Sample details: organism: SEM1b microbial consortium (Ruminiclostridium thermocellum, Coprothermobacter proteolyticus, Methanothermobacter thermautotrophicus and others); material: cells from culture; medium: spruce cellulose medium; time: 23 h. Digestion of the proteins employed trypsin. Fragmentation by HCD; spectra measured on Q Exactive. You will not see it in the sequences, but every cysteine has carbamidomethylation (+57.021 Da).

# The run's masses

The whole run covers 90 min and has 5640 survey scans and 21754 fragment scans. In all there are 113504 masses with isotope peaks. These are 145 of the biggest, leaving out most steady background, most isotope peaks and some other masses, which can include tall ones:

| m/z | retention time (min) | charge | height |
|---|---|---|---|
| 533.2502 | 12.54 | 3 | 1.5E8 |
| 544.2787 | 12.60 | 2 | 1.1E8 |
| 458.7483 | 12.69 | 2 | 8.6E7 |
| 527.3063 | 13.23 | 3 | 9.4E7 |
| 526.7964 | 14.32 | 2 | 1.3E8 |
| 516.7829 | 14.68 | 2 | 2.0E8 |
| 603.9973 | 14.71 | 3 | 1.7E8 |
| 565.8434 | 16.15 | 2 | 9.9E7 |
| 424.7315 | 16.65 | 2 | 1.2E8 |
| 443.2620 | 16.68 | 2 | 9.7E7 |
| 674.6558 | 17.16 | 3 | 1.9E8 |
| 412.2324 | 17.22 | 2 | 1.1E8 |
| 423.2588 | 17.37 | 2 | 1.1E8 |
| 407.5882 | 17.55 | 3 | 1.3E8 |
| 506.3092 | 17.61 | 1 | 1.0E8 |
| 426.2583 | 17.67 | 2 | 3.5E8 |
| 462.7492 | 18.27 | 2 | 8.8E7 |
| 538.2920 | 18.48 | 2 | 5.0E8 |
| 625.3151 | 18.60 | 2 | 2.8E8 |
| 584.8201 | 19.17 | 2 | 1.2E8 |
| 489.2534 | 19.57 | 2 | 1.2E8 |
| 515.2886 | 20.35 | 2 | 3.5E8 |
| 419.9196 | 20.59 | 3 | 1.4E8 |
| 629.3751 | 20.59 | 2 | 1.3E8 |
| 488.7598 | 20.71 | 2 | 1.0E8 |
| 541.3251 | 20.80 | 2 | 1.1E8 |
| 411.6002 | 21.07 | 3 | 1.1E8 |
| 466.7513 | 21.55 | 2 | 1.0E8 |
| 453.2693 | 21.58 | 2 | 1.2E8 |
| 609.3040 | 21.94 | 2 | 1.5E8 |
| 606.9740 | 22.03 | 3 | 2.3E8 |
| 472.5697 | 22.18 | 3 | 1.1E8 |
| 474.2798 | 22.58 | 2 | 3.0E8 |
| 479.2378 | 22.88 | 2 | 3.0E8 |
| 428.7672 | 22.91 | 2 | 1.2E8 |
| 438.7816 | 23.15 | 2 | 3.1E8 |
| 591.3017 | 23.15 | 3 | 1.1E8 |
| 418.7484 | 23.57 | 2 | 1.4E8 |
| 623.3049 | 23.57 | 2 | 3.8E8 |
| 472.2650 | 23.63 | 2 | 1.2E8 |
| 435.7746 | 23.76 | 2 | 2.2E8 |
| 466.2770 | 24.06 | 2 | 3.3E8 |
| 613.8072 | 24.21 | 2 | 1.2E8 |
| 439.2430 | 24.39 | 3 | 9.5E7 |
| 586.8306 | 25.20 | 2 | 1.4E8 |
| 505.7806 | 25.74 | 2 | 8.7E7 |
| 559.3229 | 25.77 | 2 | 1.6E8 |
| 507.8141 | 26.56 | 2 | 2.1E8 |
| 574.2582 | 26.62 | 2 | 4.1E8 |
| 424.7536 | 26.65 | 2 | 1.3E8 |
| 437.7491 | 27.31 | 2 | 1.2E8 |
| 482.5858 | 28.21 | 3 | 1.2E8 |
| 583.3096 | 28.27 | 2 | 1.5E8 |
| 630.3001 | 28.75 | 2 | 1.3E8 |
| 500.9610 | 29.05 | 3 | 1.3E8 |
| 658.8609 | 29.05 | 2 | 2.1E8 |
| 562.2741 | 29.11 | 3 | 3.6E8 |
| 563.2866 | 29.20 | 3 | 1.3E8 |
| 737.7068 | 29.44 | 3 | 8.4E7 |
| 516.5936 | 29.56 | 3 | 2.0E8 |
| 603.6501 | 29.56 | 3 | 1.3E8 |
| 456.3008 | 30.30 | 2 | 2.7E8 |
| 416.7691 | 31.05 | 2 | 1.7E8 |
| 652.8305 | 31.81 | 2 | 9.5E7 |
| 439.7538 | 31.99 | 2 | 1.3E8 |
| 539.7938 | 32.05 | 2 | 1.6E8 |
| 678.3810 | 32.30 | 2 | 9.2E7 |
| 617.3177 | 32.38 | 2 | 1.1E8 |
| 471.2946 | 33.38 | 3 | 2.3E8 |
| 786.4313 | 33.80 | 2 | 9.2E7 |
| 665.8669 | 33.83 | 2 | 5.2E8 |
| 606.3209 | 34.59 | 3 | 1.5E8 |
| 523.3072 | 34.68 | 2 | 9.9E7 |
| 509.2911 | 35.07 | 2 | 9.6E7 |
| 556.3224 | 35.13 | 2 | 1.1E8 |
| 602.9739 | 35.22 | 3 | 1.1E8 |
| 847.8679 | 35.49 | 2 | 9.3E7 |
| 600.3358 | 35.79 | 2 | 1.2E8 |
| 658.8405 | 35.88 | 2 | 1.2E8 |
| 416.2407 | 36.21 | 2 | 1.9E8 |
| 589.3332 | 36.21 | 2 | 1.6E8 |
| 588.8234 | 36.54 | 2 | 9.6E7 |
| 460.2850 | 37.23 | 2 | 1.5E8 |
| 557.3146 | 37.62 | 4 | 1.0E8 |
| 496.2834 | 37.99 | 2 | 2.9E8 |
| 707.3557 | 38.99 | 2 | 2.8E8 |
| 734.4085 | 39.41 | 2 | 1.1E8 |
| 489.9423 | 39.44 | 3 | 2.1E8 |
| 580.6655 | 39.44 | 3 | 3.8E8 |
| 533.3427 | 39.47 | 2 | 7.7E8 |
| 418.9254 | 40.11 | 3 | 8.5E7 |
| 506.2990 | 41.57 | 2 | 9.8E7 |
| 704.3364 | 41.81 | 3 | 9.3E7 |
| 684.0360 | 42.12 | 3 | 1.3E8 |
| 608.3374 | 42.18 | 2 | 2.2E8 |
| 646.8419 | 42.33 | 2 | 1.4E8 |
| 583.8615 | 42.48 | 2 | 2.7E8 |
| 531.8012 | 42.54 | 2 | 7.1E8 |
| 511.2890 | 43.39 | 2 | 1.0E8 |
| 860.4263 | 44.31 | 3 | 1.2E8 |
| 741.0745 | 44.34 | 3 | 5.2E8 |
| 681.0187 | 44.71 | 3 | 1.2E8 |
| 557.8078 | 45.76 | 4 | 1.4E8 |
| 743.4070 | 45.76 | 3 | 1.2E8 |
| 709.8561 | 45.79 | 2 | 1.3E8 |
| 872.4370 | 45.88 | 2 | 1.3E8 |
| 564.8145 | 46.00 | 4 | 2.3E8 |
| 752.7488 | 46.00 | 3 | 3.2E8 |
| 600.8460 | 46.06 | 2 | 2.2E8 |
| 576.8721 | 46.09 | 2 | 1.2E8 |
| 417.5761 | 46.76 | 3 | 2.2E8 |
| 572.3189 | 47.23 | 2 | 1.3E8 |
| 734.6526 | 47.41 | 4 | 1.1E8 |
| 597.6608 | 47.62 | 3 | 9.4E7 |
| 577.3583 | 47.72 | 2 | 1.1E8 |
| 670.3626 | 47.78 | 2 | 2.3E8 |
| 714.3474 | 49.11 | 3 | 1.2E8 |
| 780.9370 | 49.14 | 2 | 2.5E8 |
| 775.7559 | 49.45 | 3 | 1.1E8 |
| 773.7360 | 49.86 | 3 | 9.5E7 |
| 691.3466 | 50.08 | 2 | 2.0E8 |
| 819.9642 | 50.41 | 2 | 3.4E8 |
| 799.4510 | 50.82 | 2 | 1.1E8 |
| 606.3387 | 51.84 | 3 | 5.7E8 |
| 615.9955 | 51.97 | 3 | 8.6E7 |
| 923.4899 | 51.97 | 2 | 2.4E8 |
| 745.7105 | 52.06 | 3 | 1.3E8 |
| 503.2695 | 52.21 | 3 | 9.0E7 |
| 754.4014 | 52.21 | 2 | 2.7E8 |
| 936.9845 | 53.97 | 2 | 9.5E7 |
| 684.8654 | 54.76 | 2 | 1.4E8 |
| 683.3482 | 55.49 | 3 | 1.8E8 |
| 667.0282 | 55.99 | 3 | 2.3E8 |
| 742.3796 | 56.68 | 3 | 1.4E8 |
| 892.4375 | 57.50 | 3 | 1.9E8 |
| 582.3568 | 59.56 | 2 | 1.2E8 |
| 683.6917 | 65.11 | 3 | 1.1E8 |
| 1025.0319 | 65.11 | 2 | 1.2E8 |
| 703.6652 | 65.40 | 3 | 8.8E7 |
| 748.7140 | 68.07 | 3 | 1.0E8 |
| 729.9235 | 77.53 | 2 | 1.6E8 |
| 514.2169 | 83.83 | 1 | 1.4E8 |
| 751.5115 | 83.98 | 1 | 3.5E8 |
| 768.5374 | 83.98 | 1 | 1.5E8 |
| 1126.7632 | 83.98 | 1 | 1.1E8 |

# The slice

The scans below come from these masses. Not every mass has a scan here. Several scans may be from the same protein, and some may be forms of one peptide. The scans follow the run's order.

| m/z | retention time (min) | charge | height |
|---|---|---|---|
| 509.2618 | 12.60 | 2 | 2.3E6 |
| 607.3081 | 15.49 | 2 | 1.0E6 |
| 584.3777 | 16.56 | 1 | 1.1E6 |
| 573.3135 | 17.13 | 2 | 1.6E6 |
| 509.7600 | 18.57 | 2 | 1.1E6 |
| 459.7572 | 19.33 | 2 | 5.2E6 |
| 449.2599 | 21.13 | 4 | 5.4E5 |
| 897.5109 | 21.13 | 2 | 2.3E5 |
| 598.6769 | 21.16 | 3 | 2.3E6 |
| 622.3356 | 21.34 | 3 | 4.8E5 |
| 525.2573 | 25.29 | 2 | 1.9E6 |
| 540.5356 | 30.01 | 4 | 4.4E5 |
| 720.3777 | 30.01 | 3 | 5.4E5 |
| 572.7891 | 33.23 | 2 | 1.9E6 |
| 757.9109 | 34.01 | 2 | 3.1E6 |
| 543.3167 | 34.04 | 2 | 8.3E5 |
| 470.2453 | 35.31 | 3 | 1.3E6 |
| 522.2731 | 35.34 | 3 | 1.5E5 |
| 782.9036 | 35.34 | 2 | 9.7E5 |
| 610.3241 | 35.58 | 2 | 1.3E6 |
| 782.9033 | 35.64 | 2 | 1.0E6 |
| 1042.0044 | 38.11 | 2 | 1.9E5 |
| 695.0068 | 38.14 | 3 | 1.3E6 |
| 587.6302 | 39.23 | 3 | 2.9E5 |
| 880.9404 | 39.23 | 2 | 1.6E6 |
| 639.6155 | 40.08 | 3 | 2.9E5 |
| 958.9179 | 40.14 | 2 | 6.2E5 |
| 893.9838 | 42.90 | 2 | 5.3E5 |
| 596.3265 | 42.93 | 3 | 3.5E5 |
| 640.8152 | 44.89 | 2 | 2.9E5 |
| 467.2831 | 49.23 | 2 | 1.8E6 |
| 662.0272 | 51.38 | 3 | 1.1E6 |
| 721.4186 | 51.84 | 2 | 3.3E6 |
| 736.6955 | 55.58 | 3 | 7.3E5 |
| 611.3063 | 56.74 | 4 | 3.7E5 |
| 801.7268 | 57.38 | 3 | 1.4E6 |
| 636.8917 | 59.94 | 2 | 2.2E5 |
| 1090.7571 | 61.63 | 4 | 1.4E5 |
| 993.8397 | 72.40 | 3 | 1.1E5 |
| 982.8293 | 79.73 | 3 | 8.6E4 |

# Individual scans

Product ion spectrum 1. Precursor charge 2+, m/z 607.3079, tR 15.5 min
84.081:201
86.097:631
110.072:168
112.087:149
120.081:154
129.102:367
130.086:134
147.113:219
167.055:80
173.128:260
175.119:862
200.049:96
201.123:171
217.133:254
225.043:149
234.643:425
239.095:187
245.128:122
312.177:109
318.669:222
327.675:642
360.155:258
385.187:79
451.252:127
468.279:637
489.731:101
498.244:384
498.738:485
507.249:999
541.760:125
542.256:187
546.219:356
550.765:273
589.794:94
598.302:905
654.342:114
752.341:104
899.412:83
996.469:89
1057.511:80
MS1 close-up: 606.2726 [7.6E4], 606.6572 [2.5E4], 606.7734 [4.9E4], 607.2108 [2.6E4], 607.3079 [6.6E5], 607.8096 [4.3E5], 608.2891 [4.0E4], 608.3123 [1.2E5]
Sequence: LSPFDADHRR, secure
Protein: Peptide chain release factor 2 (prfB, B5Y946, Coprothermobacter proteolyticus)
Peak labels: [(175.119, "y1"), (468.279, "y3"), (654.342, "y5"), (327.675, "y5²⁺"), (385.187, "y6²⁺"), (507.249, "y8²⁺"), (550.765, "y9²⁺"), (201.123, "b2"), (451.252, "y3-NH3"), (318.669, "y5-H2O²⁺"), (752.341, "y6-NH3"), (899.412, "y7-NH3"), (996.469, "y8-NH3"), (498.244, "y8-H2O²⁺"), (498.738, "y8-NH3²⁺"), (541.760, "y9-H2O²⁺"), (542.256, "b5-H2O"), (173.128, "a2"), (598.302, "prec-H2O²⁺"), (217.133, "internal PF-CO"), (245.128, "internal PF"), (360.155, "internal PFD"), (546.219, "internal PFDAD"), (86.097, "immonium L/I"), (110.072, "immonium H"), (112.087, "immonium R-NH3"), (120.081, "immonium F")]

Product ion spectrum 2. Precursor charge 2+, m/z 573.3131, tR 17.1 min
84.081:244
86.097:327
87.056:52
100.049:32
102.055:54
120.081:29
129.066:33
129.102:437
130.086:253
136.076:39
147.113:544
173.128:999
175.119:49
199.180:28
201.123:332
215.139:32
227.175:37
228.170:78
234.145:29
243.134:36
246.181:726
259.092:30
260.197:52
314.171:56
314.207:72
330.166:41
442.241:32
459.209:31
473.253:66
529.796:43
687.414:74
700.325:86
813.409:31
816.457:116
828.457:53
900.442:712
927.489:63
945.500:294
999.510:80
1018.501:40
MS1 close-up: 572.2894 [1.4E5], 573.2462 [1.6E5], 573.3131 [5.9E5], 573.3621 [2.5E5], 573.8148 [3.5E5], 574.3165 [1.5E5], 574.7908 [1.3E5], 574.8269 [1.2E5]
Sequence: SLEEIRGDVK, secure
Protein: Peptide chain release factor 2 (prfB, B5Y946, Coprothermobacter proteolyticus)
Peak labels: [(147.113, "y1"), (246.181, "y2"), (687.414, "y6"), (816.457, "y7"), (945.500, "y8"), (473.253, "y8²⁺"), (529.796, "y9²⁺"), (201.123, "b2"), (330.166, "b3"), (459.209, "b4"), (900.442, "b8"), (999.510, "b9"), (129.102, "y1-H2O"), (130.086, "y1-NH3"), (228.170, "y2-H2O"), (927.489, "y8-H2O"), (173.128, "a2"), (215.139, "internal LE-CO"), (243.134, "internal LE"), (259.092, "internal EE"), (442.241, "internal IRGD"), (84.081, "immonium K-NH3"), (86.097, "immonium L/I"), (102.055, "immonium E")]

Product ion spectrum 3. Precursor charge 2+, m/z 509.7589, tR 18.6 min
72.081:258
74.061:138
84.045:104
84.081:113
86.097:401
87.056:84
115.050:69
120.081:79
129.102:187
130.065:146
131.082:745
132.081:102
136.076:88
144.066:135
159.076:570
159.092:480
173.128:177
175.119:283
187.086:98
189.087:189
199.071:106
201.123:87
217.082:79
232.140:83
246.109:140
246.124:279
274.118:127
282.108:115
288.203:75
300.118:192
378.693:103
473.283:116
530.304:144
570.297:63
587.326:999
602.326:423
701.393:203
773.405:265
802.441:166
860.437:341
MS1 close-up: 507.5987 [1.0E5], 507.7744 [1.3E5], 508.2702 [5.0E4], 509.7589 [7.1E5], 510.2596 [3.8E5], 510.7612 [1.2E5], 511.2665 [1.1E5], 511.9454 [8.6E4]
Sequence: SASWGNQIR, secure
Protein: Peptide chain release factor 2 (prfB, B5Y946, Coprothermobacter proteolyticus)
Peak labels: [(175.119, "y1"), (288.203, "y2"), (530.304, "y4"), (587.326, "y5"), (773.405, "y6"), (860.437, "y7"), (159.076, "b2"), (246.109, "b3"), (570.297, "y5-NH3"), (378.693, "y6-NH3²⁺"), (131.082, "a2"), (246.124, "internal SW-CO"), (274.118, "internal SW"), (84.045, "immonium Q-NH3"), (86.097, "immonium L/I"), (87.056, "immonium N"), (159.092, "immonium W")]

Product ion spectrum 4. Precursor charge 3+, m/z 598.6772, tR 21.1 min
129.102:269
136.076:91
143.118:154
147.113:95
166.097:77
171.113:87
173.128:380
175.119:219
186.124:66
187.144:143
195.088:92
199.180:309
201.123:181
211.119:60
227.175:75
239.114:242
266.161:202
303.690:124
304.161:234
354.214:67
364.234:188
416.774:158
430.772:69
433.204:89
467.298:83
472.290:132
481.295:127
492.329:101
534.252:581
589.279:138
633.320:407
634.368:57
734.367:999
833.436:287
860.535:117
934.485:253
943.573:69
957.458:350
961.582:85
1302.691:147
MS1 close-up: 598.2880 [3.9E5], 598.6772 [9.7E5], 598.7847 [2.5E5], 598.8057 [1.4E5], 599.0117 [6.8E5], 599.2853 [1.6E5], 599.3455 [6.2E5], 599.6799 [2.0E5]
Sequence: LIHKPTGITVTVTEER, secure
Protein: Peptide chain release factor 2 (prfB, B5Y946, Coprothermobacter proteolyticus)
Peak labels: [(175.119, "y1"), (304.161, "y2"), (433.204, "y3"), (534.252, "y4"), (633.320, "y5"), (734.367, "y6"), (833.436, "y7"), (934.485, "y8"), (1302.691, "y12"), (227.175, "b2"), (364.234, "b3"), (492.329, "b4"), (860.535, "b8"), (430.772, "b8²⁺"), (961.582, "b9"), (481.295, "b9²⁺"), (943.573, "b9-H2O"), (472.290, "b9-H2O²⁺"), (199.180, "a2"), (143.118, "internal GI-CO"), (171.113, "internal GI"), (173.128, "internal TV-CO"), (201.123, "internal TV"), (266.161, "internal HK")]

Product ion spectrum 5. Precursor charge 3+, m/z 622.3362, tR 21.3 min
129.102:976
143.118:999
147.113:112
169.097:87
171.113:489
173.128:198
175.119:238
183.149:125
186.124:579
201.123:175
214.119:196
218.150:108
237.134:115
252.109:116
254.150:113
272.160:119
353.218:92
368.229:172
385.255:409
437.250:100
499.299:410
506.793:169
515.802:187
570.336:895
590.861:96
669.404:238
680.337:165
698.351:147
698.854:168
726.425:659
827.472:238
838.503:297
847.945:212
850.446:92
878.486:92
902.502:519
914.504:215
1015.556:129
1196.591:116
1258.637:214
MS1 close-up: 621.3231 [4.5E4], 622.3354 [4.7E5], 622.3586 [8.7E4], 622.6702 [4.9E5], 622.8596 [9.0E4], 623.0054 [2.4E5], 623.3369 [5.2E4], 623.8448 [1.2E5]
Sequence: AVTVVHNETSTGVANPIR, secure
Protein: Alanine--glyoxylate aminotransferase family protein (HA285_06105, A0A7J4MWL7, Methanothermobacter thermautotrophicus)
Peak labels: [(175.119, "y1"), (385.255, "y3"), (499.299, "y4"), (570.336, "y5"), (669.404, "y6"), (726.425, "y7"), (827.472, "y8"), (914.504, "y9"), (1015.556, "y10"), (1258.637, "y12"), (698.351, "y13²⁺"), (847.945, "y16²⁺"), (171.113, "b2"), (272.160, "b3"), (850.446, "b8"), (1196.591, "b12"), (368.229, "y3-NH3"), (254.150, "b3-H2O"), (353.218, "b4-H2O"), (143.118, "a2"), (173.128, "internal VT-CO"), (201.123, "internal VT"), (237.134, "internal VH"), (252.109, "internal HN"), (437.250, "internal TVVH"), (698.854, "y13²⁺+i")]

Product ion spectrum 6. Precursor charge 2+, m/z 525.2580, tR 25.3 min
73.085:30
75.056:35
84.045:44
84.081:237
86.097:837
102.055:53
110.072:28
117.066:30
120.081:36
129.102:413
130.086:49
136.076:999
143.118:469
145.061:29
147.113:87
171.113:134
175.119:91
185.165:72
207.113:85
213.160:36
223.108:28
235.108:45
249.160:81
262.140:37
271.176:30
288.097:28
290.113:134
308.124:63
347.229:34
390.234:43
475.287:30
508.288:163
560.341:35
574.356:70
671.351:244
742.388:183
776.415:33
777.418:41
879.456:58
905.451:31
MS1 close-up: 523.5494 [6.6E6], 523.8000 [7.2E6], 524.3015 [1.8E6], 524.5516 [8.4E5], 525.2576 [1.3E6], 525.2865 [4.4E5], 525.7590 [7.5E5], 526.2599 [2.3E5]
Sequence: GSYAYGYLR, secure
Protein: Peptide chain release factor 2 (prfB, B5Y946, Coprothermobacter proteolyticus)
Peak labels: [(175.119, "y1"), (508.288, "y4"), (671.351, "y5"), (742.388, "y6"), (905.451, "y7"), (145.061, "b2"), (308.124, "b3"), (271.176, "y2-NH3"), (290.113, "b3-H2O"), (117.066, "a2"), (207.113, "internal YA-CO"), (235.108, "internal YA"), (86.097, "immonium L/I"), (136.076, "immonium Y")]

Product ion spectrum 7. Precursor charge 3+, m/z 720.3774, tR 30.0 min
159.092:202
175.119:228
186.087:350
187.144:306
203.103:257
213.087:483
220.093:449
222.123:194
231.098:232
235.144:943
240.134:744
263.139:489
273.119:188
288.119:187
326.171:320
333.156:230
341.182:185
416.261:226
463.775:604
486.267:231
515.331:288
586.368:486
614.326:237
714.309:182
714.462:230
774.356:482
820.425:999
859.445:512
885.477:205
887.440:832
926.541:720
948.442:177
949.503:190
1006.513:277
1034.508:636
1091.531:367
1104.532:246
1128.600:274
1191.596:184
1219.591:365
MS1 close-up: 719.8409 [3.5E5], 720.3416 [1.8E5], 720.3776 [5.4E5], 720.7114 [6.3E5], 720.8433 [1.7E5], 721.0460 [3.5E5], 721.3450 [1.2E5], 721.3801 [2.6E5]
Sequence: VYEKPDIWSDPDKAVAVAR, secure
Protein: Peptide chain release factor 2 (prfB, B5Y946, Coprothermobacter proteolyticus)
Peak labels: [(175.119, "y1"), (416.261, "y4"), (515.331, "y5"), (586.368, "y6"), (714.462, "y7"), (926.541, "y9"), (463.775, "y9²⁺"), (1128.600, "y11"), (820.425, "y15²⁺"), (263.139, "b2"), (235.144, "a2"), (326.171, "internal PDI"), (341.182, "internal KPD"), (714.309, "internal PDIWSD"), (159.092, "immonium W")]

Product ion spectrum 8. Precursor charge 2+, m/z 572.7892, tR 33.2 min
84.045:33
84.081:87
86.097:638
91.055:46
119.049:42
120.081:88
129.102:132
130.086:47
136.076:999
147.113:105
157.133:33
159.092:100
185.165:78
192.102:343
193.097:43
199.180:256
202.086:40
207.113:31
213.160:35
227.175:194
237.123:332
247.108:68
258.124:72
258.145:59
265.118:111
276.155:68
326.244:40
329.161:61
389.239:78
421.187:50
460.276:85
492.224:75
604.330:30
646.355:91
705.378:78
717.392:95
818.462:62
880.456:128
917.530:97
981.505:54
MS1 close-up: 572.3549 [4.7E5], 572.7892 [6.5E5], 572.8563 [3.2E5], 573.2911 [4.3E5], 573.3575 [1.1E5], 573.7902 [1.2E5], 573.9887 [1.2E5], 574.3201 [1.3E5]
Sequence: YTYAWAIEK, secure
Protein: Iron-containing alcohol dehydrogenase (Cthe_0394, A3DCF3, Acetivibrio thermocellus)
Peak labels: [(147.113, "y1"), (276.155, "y2"), (389.239, "y3"), (460.276, "y4"), (646.355, "y5"), (717.392, "y6"), (880.456, "y7"), (981.505, "y8"), (265.118, "b2"), (129.102, "y1-H2O"), (130.086, "y1-NH3"), (258.145, "y2-H2O"), (247.108, "b2-H2O"), (237.123, "a2"), (258.124, "internal AW"), (329.161, "internal AWA"), (421.187, "internal YAW"), (492.224, "internal YAWA"), (84.045, "immonium E-H2O"), (84.081, "immonium K-NH3"), (86.097, "immonium L/I"), (136.076, "immonium Y"), (159.092, "immonium W")]

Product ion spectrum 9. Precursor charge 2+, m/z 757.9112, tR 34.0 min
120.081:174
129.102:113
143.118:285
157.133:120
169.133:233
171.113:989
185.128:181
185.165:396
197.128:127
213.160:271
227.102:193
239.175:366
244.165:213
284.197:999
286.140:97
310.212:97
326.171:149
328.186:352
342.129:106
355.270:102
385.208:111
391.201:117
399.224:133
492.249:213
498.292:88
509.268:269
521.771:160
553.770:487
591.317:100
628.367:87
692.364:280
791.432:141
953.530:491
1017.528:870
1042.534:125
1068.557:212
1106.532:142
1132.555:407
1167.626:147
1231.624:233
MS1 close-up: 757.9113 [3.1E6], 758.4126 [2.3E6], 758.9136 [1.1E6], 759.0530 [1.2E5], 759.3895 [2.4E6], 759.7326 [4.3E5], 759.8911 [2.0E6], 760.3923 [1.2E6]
Sequence: VAIVDPEVTVTM[Oxidation]PK, secure
Protein: Iron-containing alcohol dehydrogenase (Cthe_0394, A3DCF3, Acetivibrio thermocellus)
Peak labels: [(244.165, "y2"), (391.201, "y3"), (492.249, "y4"), (591.317, "y5"), (692.364, "y6"), (791.432, "y7"), (1017.528, "y9"), (509.268, "y9²⁺"), (1132.555, "y10"), (1231.624, "y11"), (171.113, "b2"), (284.197, "b3"), (498.292, "b5"), (129.102, "y1-H2O"), (628.367, "y6-CH4SO"), (953.530, "y9-CH4SO"), (1068.557, "y10-CH4SO"), (1167.626, "y11-CH4SO"), (143.118, "a2"), (157.133, "internal AI-CO"), (185.128, "internal AI"), (185.165, "internal IV-CO"), (213.160, "internal IV"), (227.102, "internal PE"), (326.171, "internal PEV"), (328.186, "internal IVD"), (342.129, "internal DPE"), (399.224, "internal AIVD")]

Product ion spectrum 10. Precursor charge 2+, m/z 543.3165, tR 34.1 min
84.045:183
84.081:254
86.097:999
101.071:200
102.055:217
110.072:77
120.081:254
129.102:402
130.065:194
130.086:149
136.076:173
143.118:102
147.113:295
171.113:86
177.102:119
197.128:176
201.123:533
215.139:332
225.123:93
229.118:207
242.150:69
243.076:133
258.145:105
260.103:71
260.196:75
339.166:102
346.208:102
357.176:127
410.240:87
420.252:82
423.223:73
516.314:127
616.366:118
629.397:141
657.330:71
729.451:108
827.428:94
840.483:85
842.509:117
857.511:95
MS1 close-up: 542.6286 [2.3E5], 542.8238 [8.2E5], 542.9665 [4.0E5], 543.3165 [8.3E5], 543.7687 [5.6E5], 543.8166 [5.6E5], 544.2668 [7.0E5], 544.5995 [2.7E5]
Sequence: VEQIENLLK, secure
Protein: Peptide chain release factor 2 (prfB, B5Y946, Coprothermobacter proteolyticus)
Peak labels: [(147.113, "y1"), (260.196, "y2"), (616.366, "y5"), (729.451, "y6"), (857.511, "y7"), (229.118, "b2"), (357.176, "b3"), (129.102, "y1-H2O"), (130.086, "y1-NH3"), (840.483, "y7-NH3"), (420.252, "y7-H2O²⁺"), (339.166, "b3-H2O"), (201.123, "a2"), (242.150, "internal QI"), (84.045, "immonium E-H2O"), (84.081, "immonium K-NH3"), (86.097, "immonium L/I"), (101.071, "immonium Q"), (102.055, "immonium E")]

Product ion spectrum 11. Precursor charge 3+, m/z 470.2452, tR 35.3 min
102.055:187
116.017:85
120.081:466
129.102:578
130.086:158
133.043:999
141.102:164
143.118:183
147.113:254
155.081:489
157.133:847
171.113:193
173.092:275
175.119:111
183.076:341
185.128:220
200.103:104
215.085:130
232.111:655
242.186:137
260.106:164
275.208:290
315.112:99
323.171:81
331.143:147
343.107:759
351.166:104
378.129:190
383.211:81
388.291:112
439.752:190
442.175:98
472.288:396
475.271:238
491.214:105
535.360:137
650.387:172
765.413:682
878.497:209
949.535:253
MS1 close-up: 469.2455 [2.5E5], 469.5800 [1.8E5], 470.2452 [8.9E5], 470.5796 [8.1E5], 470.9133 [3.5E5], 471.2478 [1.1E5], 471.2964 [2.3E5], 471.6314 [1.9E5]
Sequence: EACVAIDDFLKK, secure
Protein: Iron-containing alcohol dehydrogenase (Cthe_0394, A3DCF3, Acetivibrio thermocellus)
Peak labels: [(147.113, "y1"), (275.208, "y2"), (388.291, "y3"), (535.360, "y4"), (650.387, "y5"), (765.413, "y6"), (383.211, "y6²⁺"), (878.497, "y7"), (439.752, "y7²⁺"), (949.535, "y8"), (475.271, "y8²⁺"), (129.102, "y1-H2O"), (130.086, "y1-NH3"), (183.076, "b2-H2O"), (343.107, "b3-H2O"), (442.175, "b4-H2O"), (102.055, "a1"), (173.092, "a2"), (143.118, "internal VA-CO"), (157.133, "internal AI-CO"), (171.113, "internal VA"), (185.128, "internal AI"), (232.111, "internal CV-CO"), (242.186, "internal LK"), (260.106, "internal CV"), (331.143, "internal ACV"), (378.129, "internal DDF"), (491.214, "internal IDDF"), (120.081, "immonium F"), (133.043, "immonium C(cam)")]

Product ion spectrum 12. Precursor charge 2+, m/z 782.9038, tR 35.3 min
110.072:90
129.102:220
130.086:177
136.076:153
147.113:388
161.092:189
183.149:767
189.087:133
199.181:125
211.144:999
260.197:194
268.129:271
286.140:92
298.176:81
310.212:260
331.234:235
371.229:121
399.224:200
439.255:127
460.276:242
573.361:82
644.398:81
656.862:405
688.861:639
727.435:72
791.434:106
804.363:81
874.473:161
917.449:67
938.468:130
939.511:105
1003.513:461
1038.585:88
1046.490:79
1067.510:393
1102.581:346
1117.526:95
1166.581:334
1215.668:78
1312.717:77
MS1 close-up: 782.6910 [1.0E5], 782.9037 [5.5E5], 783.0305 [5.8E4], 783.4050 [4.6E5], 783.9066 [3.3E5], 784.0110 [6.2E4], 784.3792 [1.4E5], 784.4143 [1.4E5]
Sequence: TSPLVEM[Oxidation]M[Oxidation]AIEAIK, secure
Protein: Iron-containing alcohol dehydrogenase (Cthe_0394, A3DCF3, Acetivibrio thermocellus)
Peak labels: [(147.113, "y1"), (260.197, "y2"), (331.234, "y3"), (460.276, "y4"), (573.361, "y5"), (644.398, "y6"), (791.434, "y7"), (938.468, "y8"), (1067.510, "y9"), (1166.581, "y10"), (688.861, "y12²⁺"), (189.087, "b2"), (286.140, "b3"), (399.224, "b4"), (129.102, "y1-H2O"), (130.086, "y1-NH3"), (727.435, "y7-CH4SO"), (874.473, "y8-CH4SO"), (1003.513, "y9-CH4SO"), (1102.581, "y10-CH4SO"), (1215.668, "y11-CH4SO"), (1312.717, "y12-CH4SO"), (656.862, "y12-CH4SO²⁺"), (268.129, "b3-H2O"), (161.092, "a2"), (371.229, "a4"), (183.149, "internal PL-CO"), (211.144, "internal PL"), (298.176, "internal SPL"), (310.212, "internal PLV"), (439.255, "internal PLVE")]

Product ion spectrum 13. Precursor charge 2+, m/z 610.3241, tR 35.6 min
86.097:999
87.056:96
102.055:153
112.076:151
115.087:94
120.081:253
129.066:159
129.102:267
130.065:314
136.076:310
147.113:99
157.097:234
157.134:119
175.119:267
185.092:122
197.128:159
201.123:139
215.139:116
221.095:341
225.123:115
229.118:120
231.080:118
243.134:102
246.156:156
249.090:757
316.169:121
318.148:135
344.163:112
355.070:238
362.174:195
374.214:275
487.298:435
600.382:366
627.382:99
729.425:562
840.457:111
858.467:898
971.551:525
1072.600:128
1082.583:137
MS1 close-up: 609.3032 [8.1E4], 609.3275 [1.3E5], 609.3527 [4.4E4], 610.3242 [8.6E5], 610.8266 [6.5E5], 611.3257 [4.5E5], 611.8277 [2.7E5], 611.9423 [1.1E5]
Sequence: M[Oxidation]TLEEIIQAR, secure
Protein: Peptide chain release factor 2 (prfB, B5Y946, Coprothermobacter proteolyticus)
Peak labels: [(175.119, "y1"), (246.156, "y2"), (374.214, "y3"), (487.298, "y4"), (600.382, "y5"), (729.425, "y6"), (858.467, "y7"), (971.551, "y8"), (1072.600, "y9"), (249.090, "b2"), (362.174, "b3"), (840.457, "y7-H2O"), (185.092, "b2-CH4SO"), (231.080, "b2-H2O"), (344.163, "b3-H2O"), (221.095, "a2"), (197.128, "internal TL-H2O"), (215.139, "internal TL"), (225.123, "internal LE-H2O"), (243.134, "internal LE"), (86.097, "immonium L/I"), (102.055, "immonium E")]

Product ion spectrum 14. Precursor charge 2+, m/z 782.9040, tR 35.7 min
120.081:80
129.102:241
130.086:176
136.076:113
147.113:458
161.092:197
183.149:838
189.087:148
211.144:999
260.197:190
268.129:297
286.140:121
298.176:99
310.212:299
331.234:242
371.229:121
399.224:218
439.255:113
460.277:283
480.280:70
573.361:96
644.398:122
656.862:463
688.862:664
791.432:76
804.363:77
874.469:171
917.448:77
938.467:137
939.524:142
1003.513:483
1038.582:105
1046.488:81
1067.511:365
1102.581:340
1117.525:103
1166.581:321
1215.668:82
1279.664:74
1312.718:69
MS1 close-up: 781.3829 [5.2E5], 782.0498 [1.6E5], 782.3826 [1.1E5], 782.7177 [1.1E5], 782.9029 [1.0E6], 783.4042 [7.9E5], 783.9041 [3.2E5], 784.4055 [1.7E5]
The same precursor as scan 12 and at about the same time. Recurring here: that scan's y4, y5, y6, y7, y8, y9, y10 and y12²⁺.
Sequence: TSPLVEM[Oxidation]M[Oxidation]AIEAIK, secure
Protein: Iron-containing alcohol dehydrogenase (Cthe_0394, A3DCF3, Acetivibrio thermocellus)
Peak labels: [(147.113, "y1"), (260.197, "y2"), (331.234, "y3"), (460.277, "y4"), (573.361, "y5"), (644.398, "y6"), (791.432, "y7"), (938.467, "y8"), (1067.511, "y9"), (1166.581, "y10"), (1279.664, "y11"), (688.862, "y12²⁺"), (189.087, "b2"), (286.140, "b3"), (399.224, "b4"), (129.102, "y1-H2O"), (130.086, "y1-NH3"), (874.469, "y8-CH4SO"), (1003.513, "y9-CH4SO"), (1102.581, "y10-CH4SO"), (1215.668, "y11-CH4SO"), (1312.718, "y12-CH4SO"), (656.862, "y12-CH4SO²⁺"), (268.129, "b3-H2O"), (480.280, "b5-H2O"), (161.092, "a2"), (371.229, "a4"), (183.149, "internal PL-CO"), (211.144, "internal PL"), (298.176, "internal SPL"), (310.212, "internal PLV"), (439.255, "internal PLVE")]

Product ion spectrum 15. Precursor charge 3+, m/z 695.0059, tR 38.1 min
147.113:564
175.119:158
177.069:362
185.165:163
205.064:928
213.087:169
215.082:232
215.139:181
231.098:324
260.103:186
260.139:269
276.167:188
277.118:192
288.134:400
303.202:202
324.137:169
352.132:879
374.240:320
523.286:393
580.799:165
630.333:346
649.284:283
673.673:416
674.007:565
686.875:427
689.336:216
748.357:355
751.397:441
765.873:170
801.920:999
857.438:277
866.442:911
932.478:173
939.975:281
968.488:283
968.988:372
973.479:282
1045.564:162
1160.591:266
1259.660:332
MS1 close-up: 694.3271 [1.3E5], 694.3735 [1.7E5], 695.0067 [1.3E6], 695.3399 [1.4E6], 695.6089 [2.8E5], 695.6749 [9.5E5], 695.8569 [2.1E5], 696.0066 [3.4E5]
Sequence: M[Oxidation]GFETEIVDISRGEEAGVK, secure
Protein: Peptide chain release factor 2 (prfB, B5Y946, Coprothermobacter proteolyticus)
Peak labels: [(147.113, "y1"), (303.202, "y3"), (374.240, "y4"), (932.478, "y9"), (1045.564, "y10"), (523.286, "y10²⁺"), (1160.591, "y11"), (580.799, "y11²⁺"), (1259.660, "y12"), (630.333, "y12²⁺"), (686.875, "y13²⁺"), (751.397, "y14²⁺"), (801.920, "y15²⁺"), (866.442, "y16²⁺"), (939.975, "y17²⁺"), (968.488, "y18²⁺"), (205.064, "b2"), (352.132, "b3"), (857.438, "y16-H2O²⁺"), (288.134, "b3-CH4SO"), (177.069, "a2"), (324.137, "a3"), (673.673, "prec-CH4SO³⁺"), (213.087, "internal ET-H2O"), (231.098, "internal ET"), (277.118, "internal FE"), (674.007, "prec-CH4SO³⁺+i"), (968.988, "y18²⁺+i")]

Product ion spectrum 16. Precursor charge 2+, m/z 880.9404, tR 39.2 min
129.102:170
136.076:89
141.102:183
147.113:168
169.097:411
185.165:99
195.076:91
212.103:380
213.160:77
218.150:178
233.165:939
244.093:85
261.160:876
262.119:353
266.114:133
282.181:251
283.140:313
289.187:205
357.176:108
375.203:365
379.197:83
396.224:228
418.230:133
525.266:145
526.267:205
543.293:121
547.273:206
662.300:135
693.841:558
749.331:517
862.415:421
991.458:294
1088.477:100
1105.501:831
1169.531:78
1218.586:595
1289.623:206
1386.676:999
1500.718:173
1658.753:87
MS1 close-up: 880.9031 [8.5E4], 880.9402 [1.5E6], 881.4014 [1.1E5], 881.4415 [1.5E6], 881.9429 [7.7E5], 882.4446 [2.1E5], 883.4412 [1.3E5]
Sequence: IFNPALNELSDEEAAK, secure
Protein: Iron-containing alcohol dehydrogenase (Cthe_0394, A3DCF3, Acetivibrio thermocellus)
Peak labels: [(147.113, "y1"), (218.150, "y2"), (289.187, "y3"), (418.230, "y4"), (547.273, "y5"), (662.300, "y6"), (749.331, "y7"), (862.415, "y8"), (991.458, "y9"), (1105.501, "y10"), (1218.586, "y11"), (1289.623, "y12"), (1386.676, "y13"), (693.841, "y13²⁺"), (1500.718, "y14"), (261.160, "b2"), (375.203, "b3"), (543.293, "b5"), (129.102, "y1-H2O"), (1088.477, "y10-NH3"), (526.267, "b5-NH3"), (233.165, "a2"), (141.102, "internal PA-CO"), (169.097, "internal PA"), (212.103, "internal NP"), (244.093, "internal NE"), (262.119, "internal FN"), (282.181, "internal PAL"), (283.140, "internal NPA"), (357.176, "internal LNE"), (396.224, "internal NPAL"), (525.266, "internal PALNE")]

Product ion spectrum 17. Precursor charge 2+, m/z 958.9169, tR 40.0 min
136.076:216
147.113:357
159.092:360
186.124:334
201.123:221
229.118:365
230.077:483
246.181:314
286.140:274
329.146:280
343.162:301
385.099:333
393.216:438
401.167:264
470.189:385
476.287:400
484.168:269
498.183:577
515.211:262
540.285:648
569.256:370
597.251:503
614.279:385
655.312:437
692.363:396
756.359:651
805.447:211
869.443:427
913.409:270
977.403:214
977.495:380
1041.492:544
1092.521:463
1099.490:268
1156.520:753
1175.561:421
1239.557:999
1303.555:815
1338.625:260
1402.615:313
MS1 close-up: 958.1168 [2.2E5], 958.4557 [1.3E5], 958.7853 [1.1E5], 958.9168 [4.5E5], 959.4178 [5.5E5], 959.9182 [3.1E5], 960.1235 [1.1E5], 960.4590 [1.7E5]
Sequence: GDIDNVM[Oxidation]DGDITDFM[Oxidation]VK, secure
Protein: Peptide chain release factor 2 (prfB, B5Y946, Coprothermobacter proteolyticus)
Peak labels: [(147.113, "y1"), (246.181, "y2"), (393.216, "y3"), (540.285, "y4"), (655.312, "y5"), (756.359, "y6"), (869.443, "y7"), (1041.492, "y9"), (1156.520, "y10"), (1303.555, "y11"), (1402.615, "y12"), (286.140, "b3"), (401.167, "b4"), (515.211, "b5"), (614.279, "b6"), (476.287, "y4-CH4SO"), (692.363, "y6-CH4SO"), (805.447, "y7-CH4SO"), (977.495, "y9-CH4SO"), (1092.521, "y10-CH4SO"), (1239.557, "y11-CH4SO"), (1338.625, "y12-CH4SO"), (498.183, "b5-NH3"), (597.251, "b6-NH3"), (201.123, "internal DI-CO"), (229.118, "internal DI"), (230.077, "internal DN"), (329.146, "internal DNV"), (343.162, "internal IDN")]

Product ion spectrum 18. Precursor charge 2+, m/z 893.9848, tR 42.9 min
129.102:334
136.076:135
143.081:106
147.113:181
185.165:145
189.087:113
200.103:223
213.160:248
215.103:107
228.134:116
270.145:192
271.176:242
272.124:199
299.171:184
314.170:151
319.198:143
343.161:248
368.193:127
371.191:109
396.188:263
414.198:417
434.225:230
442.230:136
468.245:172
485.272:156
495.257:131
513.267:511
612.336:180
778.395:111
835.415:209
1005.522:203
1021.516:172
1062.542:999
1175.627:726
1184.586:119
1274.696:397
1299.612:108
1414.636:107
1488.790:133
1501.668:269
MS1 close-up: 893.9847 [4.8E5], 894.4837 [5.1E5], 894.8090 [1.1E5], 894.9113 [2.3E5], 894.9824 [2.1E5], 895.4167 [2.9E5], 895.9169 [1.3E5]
Sequence: AAGVDVVIGLGGGSSIDTAK, secure
Protein: Iron-containing alcohol dehydrogenase (Cthe_0394, A3DCF3, Acetivibrio thermocellus)
Peak labels: [(147.113, "y1"), (319.198, "y3"), (434.225, "y4"), (778.395, "y8"), (835.415, "y9"), (1005.522, "y11"), (1062.542, "y12"), (1175.627, "y13"), (1274.696, "y14"), (1488.790, "y16"), (143.081, "b2"), (200.103, "b3"), (299.171, "b4"), (414.198, "b5"), (513.267, "b6"), (612.336, "b7"), (129.102, "y1-H2O"), (396.188, "b5-H2O"), (495.257, "b6-H2O"), (271.176, "a4"), (485.272, "a6"), (185.165, "internal VI-CO"), (213.160, "internal VI"), (215.103, "internal VD"), (228.134, "internal AGV"), (272.124, "internal GVD"), (314.170, "internal VDV"), (343.161, "internal AGVD"), (371.191, "internal GVDV")]

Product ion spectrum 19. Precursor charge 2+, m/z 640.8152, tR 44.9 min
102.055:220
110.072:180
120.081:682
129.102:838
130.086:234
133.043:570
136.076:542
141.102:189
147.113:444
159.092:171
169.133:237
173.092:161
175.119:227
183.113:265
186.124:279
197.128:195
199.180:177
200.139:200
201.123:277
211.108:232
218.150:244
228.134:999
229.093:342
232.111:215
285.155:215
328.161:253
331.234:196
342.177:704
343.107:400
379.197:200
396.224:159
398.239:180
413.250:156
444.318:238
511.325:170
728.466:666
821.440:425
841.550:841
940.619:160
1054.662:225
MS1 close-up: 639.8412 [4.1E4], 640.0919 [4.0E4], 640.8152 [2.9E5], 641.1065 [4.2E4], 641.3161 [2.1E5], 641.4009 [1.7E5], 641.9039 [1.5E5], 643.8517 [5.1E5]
Sequence: EACVAIDDFLK, uncertain
Protein: Iron-containing alcohol dehydrogenase (Cthe_0394, A3DCF3, Acetivibrio thermocellus), if the peptide is right
Peak labels: [(147.113, "y1"), (821.440, "y7"), (129.102, "y1-H2O"), (130.086, "y1-NH3"), (343.107, "b3-H2O"), (102.055, "a1"), (173.092, "a2"), (120.081, "immonium F"), (133.043, "immonium C(cam)")]
Probable co-eluting peptide: INNVLGQVLLAK (2+), giving y2 218.150, b2 228.134, y3 331.234, b3 342.177, y4 444.318, y7 728.466, y8 841.550, y9 940.619, y10 1054.662

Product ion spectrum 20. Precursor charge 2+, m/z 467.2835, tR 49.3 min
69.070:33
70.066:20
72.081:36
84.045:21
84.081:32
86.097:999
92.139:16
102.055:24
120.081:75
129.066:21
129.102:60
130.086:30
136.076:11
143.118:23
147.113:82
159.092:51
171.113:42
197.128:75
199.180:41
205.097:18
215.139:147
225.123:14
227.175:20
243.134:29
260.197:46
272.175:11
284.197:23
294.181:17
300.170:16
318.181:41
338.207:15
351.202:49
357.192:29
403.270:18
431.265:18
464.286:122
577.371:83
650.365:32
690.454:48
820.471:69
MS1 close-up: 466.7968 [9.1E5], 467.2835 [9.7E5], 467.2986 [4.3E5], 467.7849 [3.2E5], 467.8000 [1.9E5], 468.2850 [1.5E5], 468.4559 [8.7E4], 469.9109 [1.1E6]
Sequence: IGLWIGFK, secure
Protein: Iron-containing alcohol dehydrogenase (Cthe_0394, A3DCF3, Acetivibrio thermocellus)
Peak labels: [(147.113, "y1"), (294.181, "y2"), (351.202, "y3"), (464.286, "y4"), (650.365, "y5"), (820.471, "y7"), (171.113, "b2"), (284.197, "b3"), (129.102, "y1-H2O"), (130.086, "y1-NH3"), (143.118, "a2"), (205.097, "internal GF"), (272.175, "internal LW-CO"), (300.170, "internal LW"), (318.181, "internal IGF"), (357.192, "internal GLW"), (84.081, "immonium K-NH3"), (86.097, "immonium L/I"), (120.081, "immonium F"), (159.092, "immonium W")]

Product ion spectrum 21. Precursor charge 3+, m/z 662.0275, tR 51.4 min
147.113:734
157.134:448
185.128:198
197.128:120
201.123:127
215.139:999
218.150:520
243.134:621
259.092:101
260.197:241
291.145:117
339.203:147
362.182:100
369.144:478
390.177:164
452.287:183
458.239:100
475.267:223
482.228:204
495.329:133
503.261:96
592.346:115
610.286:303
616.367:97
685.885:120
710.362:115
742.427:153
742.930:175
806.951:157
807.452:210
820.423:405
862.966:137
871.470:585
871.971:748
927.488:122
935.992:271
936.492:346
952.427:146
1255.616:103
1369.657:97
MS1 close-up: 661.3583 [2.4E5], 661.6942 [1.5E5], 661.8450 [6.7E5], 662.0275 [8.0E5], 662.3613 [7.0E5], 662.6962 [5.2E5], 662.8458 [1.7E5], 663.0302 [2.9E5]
Against scan 10, the neutral mass is about 898.44 Da heavier. The peaks in common include scan 10's y1, y2 and y5. Moved by the same mass: scan 10's b3 to 1255.616 (b10 here).
Sequence: LEEEIERVEQIENLLK, secure
Protein: Peptide chain release factor 2 (prfB, B5Y946, Coprothermobacter proteolyticus)
Peak labels: [(147.113, "y1"), (260.197, "y2"), (616.367, "y5"), (685.885, "y11²⁺"), (742.427, "y12²⁺"), (806.951, "y13²⁺"), (871.470, "y14²⁺"), (935.992, "y15²⁺"), (243.134, "b2"), (1255.616, "b10"), (215.139, "a2"), (259.092, "internal EE"), (742.930, "y12²⁺+i"), (807.452, "y13²⁺+i"), (871.971, "y14²⁺+i"), (936.492, "y15²⁺+i")]

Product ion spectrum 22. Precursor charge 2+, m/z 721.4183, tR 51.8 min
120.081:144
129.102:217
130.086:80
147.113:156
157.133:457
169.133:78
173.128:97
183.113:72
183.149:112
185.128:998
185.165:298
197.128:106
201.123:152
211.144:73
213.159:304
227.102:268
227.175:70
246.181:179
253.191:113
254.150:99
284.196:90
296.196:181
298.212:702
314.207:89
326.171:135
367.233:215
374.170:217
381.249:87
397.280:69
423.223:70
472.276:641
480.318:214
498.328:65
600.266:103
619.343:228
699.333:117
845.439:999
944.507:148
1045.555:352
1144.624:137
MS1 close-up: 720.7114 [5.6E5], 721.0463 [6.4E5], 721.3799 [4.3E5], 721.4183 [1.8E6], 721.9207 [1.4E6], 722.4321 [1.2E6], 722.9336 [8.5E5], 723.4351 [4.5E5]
Sequence: ALLVTVPEFPEVK, secure
Protein: Iron-containing alcohol dehydrogenase (Cthe_0394, A3DCF3, Acetivibrio thermocellus)
Peak labels: [(147.113, "y1"), (246.181, "y2"), (472.276, "y4"), (619.343, "y5"), (845.439, "y7"), (423.223, "y7²⁺"), (944.507, "y8"), (1045.555, "y9"), (1144.624, "y10"), (185.128, "b2"), (298.212, "b3"), (397.280, "b4"), (498.328, "b5"), (129.102, "y1-H2O"), (130.086, "y1-NH3"), (480.318, "b5-H2O"), (157.133, "a2"), (169.133, "internal VP-CO"), (173.128, "internal VT-CO"), (183.113, "internal VT-H2O"), (185.165, "internal LV-CO"), (197.128, "internal VP"), (201.123, "internal VT"), (213.159, "internal LV"), (227.102, "internal PE"), (227.175, "internal LL"), (296.196, "internal LVT-H2O"), (314.207, "internal LVT"), (326.171, "internal VPE"), (374.170, "internal PEF"), (600.266, "internal PEFPE"), (699.333, "internal PEFPEV"), (120.081, "immonium F")]

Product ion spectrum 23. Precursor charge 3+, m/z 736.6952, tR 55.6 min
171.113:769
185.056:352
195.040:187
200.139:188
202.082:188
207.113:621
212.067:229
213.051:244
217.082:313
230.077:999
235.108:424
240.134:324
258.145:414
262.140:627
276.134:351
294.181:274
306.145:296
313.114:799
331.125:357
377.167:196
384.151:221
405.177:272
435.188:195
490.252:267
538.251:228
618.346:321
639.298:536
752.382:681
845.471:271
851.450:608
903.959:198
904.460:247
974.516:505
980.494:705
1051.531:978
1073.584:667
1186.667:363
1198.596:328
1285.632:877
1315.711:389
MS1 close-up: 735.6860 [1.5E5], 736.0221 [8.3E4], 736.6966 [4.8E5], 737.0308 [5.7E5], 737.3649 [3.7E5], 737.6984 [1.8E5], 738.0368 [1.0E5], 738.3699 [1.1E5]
Sequence: DNTASEFQEIVENIKLDDK, secure
Protein: Peptide chain release factor 2 (prfB, B5Y946, Coprothermobacter proteolyticus)
Peak labels: [(262.140, "y2"), (377.167, "y3"), (490.252, "y4"), (618.346, "y5"), (845.471, "y7"), (974.516, "y8"), (1073.584, "y9"), (1186.667, "y10"), (1315.711, "y11"), (903.959, "y15²⁺"), (230.077, "b2"), (331.125, "b3"), (212.067, "b2-H2O"), (213.051, "b2-NH3"), (313.114, "b3-H2O"), (384.151, "b4-H2O"), (202.082, "a2"), (217.082, "internal SE"), (276.134, "internal FQ"), (405.177, "internal EFQ"), (435.188, "internal ASEF"), (904.460, "y15²⁺+i")]

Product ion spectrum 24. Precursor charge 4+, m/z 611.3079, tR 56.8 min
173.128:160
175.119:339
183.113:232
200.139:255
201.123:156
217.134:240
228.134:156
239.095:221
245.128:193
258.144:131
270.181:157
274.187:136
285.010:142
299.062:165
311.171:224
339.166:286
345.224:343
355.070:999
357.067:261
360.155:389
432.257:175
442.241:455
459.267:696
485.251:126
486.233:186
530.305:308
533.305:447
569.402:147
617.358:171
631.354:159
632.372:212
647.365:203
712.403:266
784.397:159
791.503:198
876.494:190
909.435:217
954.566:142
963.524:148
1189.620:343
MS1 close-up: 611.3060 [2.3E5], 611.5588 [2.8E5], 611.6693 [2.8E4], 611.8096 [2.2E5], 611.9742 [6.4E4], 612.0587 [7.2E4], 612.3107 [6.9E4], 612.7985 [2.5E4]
Sequence: none found

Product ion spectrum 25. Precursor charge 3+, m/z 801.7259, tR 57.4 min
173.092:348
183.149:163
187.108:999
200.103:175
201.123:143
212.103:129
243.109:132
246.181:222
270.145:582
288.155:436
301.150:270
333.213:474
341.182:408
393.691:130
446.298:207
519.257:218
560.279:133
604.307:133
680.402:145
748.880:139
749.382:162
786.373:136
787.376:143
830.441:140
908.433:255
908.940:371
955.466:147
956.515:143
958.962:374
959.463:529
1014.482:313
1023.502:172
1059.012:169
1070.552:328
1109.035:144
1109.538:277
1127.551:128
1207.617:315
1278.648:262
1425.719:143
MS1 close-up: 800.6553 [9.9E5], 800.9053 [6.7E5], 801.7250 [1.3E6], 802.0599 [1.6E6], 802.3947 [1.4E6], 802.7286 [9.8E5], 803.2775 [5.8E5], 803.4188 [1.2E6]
Sequence: SVTAQTGFDAFAHNFEAYLSVK, secure
Protein: Iron-containing alcohol dehydrogenase (Cthe_0394, A3DCF3, Acetivibrio thermocellus)
Peak labels: [(246.181, "y2"), (333.213, "y3"), (446.298, "y4"), (680.402, "y6"), (956.515, "y8"), (1070.552, "y9"), (1207.617, "y10"), (604.307, "y10²⁺"), (1278.648, "y11"), (1425.719, "y12"), (748.880, "y13²⁺"), (908.433, "y16²⁺"), (958.962, "y17²⁺"), (1109.035, "y20²⁺"), (187.108, "b2"), (288.155, "b3"), (1014.482, "y18-NH3²⁺"), (270.145, "b3-H2O"), (341.182, "b4-H2O"), (173.092, "internal TA"), (200.103, "internal AQ"), (201.123, "internal VT"), (301.150, "internal TAQ"), (749.382, "y13²⁺+i"), (908.940, "y16²⁺+i"), (959.463, "y17²⁺+i"), (1109.538, "y20²⁺+i")]

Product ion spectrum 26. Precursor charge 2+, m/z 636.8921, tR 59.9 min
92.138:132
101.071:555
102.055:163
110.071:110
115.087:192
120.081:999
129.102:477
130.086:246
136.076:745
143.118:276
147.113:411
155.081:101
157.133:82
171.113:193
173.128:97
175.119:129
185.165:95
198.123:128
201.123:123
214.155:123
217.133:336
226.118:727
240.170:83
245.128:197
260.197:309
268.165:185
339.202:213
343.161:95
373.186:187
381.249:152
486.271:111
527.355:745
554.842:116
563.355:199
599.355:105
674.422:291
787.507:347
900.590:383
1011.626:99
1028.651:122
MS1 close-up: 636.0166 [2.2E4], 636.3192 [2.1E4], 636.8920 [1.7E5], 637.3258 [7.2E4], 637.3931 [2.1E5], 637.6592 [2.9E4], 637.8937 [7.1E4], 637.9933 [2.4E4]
Sequence: FPQILFPGILK, secure
Protein: Uncharacterized protein (Cthe_2576, A3DIJ7, Acetivibrio thermocellus)
Peak labels: [(147.113, "y1"), (260.197, "y2"), (527.355, "y5"), (674.422, "y6"), (787.507, "y7"), (900.590, "y8"), (1028.651, "y9"), (563.355, "y10²⁺"), (245.128, "b2"), (373.186, "b3"), (486.271, "b4"), (599.355, "b5"), (129.102, "y1-H2O"), (130.086, "y1-NH3"), (1011.626, "y9-NH3"), (554.842, "y10-NH3²⁺"), (217.133, "a2"), (143.118, "internal GI-CO"), (155.081, "internal PG"), (171.113, "internal GI"), (198.123, "internal PQ-CO"), (226.118, "internal PQ"), (268.165, "internal PGI"), (339.202, "internal PQI"), (381.249, "internal PGIL"), (101.071, "immonium Q"), (120.081, "immonium F")]

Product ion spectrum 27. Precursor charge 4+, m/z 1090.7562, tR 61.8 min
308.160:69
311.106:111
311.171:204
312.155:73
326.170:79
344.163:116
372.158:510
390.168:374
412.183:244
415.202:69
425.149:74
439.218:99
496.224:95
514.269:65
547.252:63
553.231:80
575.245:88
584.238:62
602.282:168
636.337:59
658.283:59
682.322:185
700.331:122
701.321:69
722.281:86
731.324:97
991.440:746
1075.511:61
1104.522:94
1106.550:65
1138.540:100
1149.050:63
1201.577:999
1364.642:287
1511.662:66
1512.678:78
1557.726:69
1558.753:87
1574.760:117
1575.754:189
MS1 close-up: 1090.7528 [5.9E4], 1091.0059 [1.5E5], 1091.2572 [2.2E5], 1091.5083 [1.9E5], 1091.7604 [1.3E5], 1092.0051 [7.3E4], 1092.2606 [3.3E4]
Sequence: unidentified

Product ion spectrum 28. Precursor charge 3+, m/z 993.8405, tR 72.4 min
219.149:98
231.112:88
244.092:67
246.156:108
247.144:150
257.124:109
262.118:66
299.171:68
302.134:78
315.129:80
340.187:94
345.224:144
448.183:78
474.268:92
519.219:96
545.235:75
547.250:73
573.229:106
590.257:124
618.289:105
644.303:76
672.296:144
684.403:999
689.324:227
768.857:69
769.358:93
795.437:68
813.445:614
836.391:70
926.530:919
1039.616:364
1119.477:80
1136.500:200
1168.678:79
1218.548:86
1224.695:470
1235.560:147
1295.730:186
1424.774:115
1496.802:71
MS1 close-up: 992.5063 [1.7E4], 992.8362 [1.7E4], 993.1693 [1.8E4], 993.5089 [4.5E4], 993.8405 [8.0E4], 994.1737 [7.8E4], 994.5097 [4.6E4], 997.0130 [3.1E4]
Sequence: AGFNEAVFDNAVFTAEAGQLLEPIEVAR with an M+1 precursor, probable
Protein: PpiC-type peptidyl-prolyl cis-trans isomerase (Cthe_0351, A3DCB0, Acetivibrio thermocellus)
Peak labels: [(246.156, "y2"), (345.224, "y3"), (474.268, "y4"), (684.403, "y6"), (813.445, "y7"), (926.530, "y8"), (1039.616, "y9"), (1224.695, "y11"), (1295.730, "y12"), (1424.774, "y13"), (519.219, "b5"), (590.257, "b6"), (689.324, "b7"), (836.391, "b8"), (1136.500, "b11"), (1235.560, "b12"), (795.437, "y7-H2O"), (573.229, "b6-NH3"), (672.296, "b7-NH3"), (1119.477, "b11-NH3"), (1218.548, "b12-NH3"), (219.149, "internal VF-CO"), (244.092, "internal NE"), (247.144, "internal VF"), (257.124, "internal AGQ"), (262.118, "internal FN"), (299.171, "internal GQL"), (302.134, "internal TAE"), (315.129, "internal NEA"), (340.187, "internal LEP"), (448.183, "internal GFNE")]

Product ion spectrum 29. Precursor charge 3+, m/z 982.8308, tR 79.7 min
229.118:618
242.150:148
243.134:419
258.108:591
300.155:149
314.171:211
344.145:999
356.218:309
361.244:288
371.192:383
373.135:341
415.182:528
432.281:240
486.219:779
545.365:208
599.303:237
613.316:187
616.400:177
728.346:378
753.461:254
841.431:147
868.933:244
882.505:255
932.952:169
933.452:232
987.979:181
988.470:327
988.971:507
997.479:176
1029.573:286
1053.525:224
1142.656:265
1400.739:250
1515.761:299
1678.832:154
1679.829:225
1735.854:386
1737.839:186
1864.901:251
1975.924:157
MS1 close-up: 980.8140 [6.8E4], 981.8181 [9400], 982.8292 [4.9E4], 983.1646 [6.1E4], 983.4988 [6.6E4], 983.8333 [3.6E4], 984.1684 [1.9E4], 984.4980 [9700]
Sequence: DLDAALELLQEGYDEELFEHALATLK, secure
Protein: Peptide chain release factor 2 (prfB, B5Y946, Coprothermobacter proteolyticus)
Peak labels: [(361.244, "y3"), (432.281, "y4"), (545.365, "y5"), (616.400, "y6"), (753.461, "y7"), (882.505, "y8"), (1029.573, "y9"), (1142.656, "y10"), (1400.739, "y12"), (1515.761, "y13"), (1678.832, "y14"), (1735.854, "y15"), (1864.901, "y16"), (932.952, "y16²⁺"), (1053.525, "y18²⁺"), (229.118, "b2"), (344.145, "b3"), (415.182, "b4"), (486.219, "b5"), (599.303, "b6"), (728.346, "b7"), (841.431, "b8"), (1975.924, "y17-NH3"), (987.979, "y17-H2O²⁺"), (988.470, "y17-NH3²⁺"), (242.150, "internal LQ"), (243.134, "internal LE"), (258.108, "internal QE"), (300.155, "internal LDA"), (314.171, "internal ALE"), (356.218, "internal LEL"), (371.192, "internal LQE"), (933.452, "y16²⁺+i"), (988.971, "y17-NH3²⁺+i"), (1679.829, "y14+i")]

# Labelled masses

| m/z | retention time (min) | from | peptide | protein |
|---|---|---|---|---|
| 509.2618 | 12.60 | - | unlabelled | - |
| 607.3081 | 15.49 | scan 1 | LSPFDADHRR | prfB |
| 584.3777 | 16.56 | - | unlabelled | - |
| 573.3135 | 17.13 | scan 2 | SLEEIRGDVK | prfB |
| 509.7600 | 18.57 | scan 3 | SASWGNQIR | prfB |
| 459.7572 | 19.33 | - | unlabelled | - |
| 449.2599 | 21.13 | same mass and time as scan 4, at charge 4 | LIHKPTGITVTVTEER | prfB |
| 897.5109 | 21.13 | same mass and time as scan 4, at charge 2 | LIHKPTGITVTVTEER | prfB |
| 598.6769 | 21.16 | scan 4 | LIHKPTGITVTVTEER | prfB |
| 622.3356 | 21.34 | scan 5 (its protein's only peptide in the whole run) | AVTVVHNETSTGVANPIR | Alanine--glyoxylate aminotransferase family protein (A0A7J4MWL7) (rests on one peptide) |
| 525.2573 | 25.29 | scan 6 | GSYAYGYLR | prfB |
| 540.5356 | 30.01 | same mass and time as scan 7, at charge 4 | VYEKPDIWSDPDKAVAVAR | prfB |
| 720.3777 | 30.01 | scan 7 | VYEKPDIWSDPDKAVAVAR | prfB |
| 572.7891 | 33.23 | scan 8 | YTYAWAIEK | Iron-containing alcohol dehydrogenase (A3DCF3) |
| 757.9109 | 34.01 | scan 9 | VAIVDPEVTVTM[Oxidation]PK | Iron-containing alcohol dehydrogenase (A3DCF3) |
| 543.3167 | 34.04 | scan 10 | VEQIENLLK | prfB |
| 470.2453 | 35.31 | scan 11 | EACVAIDDFLKK | Iron-containing alcohol dehydrogenase (A3DCF3) |
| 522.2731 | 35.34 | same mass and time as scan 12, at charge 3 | TSPLVEM[Oxidation]M[Oxidation]AIEAIK | Iron-containing alcohol dehydrogenase (A3DCF3) |
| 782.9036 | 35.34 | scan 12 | TSPLVEM[Oxidation]M[Oxidation]AIEAIK | Iron-containing alcohol dehydrogenase (A3DCF3) |
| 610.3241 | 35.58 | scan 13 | M[Oxidation]TLEEIIQAR | prfB |
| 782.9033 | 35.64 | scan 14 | TSPLVEM[Oxidation]M[Oxidation]AIEAIK | Iron-containing alcohol dehydrogenase (A3DCF3) |
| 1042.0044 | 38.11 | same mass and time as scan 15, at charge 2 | M[Oxidation]GFETEIVDISRGEEAGVK | prfB |
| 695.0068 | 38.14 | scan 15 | M[Oxidation]GFETEIVDISRGEEAGVK | prfB |
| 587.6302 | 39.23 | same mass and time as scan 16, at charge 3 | IFNPALNELSDEEAAK | Iron-containing alcohol dehydrogenase (A3DCF3) |
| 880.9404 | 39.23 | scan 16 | IFNPALNELSDEEAAK | Iron-containing alcohol dehydrogenase (A3DCF3) |
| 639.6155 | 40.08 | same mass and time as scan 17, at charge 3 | GDIDNVM[Oxidation]DGDITDFM[Oxidation]VK | prfB |
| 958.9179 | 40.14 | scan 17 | GDIDNVM[Oxidation]DGDITDFM[Oxidation]VK | prfB |
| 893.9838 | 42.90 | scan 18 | AAGVDVVIGLGGGSSIDTAK | Iron-containing alcohol dehydrogenase (A3DCF3) |
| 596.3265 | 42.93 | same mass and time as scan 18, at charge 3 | AAGVDVVIGLGGGSSIDTAK | Iron-containing alcohol dehydrogenase (A3DCF3) |
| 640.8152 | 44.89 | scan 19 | EACVAIDDFLK (uncertain) | Iron-containing alcohol dehydrogenase (A3DCF3), if the peptide is right |
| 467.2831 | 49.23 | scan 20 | IGLWIGFK | Iron-containing alcohol dehydrogenase (A3DCF3) |
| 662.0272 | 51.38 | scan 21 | LEEEIERVEQIENLLK | prfB |
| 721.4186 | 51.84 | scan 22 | ALLVTVPEFPEVK | Iron-containing alcohol dehydrogenase (A3DCF3) |
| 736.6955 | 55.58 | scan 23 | DNTASEFQEIVENIKLDDK | prfB |
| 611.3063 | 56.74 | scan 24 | unlabelled | - |
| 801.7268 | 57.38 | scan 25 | SVTAQTGFDAFAHNFEAYLSVK | Iron-containing alcohol dehydrogenase (A3DCF3) |
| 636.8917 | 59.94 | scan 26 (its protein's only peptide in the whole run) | FPQILFPGILK | Uncharacterized protein (A3DIJ7) (rests on one peptide) |
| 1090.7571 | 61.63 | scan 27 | unlabelled | - |
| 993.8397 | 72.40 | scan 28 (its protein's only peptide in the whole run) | AGFNEAVFDNAVFTAEAGQLLEPIEVAR with an M+1 precursor | PpiC-type peptidyl-prolyl cis-trans isomerase (A3DCB0) (rests on one peptide) |
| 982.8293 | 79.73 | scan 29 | DLDAALELLQEGYDEELFEHALATLK | prfB |

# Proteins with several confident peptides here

- Scans 1, 2, 3, 4, 6, 7, 10, 13, 15, 17, 21, 23 and 29: 13 peptides of Peptide chain release factor 2 (prfB, B5Y946, Coprothermobacter proteolyticus). These scans cover residues 1-29, 39-57, 62-103, 158-176, 184-192, 203-212, 261-276, 304-322 and 342-358 of its 370 residues.
- Scans 8, 9, 11, 12, 14, 16, 18, 20, 22 and 25: 9 peptides of Iron-containing alcohol dehydrogenase (Cthe_0394, A3DCF3, Acetivibrio thermocellus). These scans cover residues 33-45, 86-105, 173-222, 293-301 and 308-343 of its 389 residues. Scan 19 may belong here too.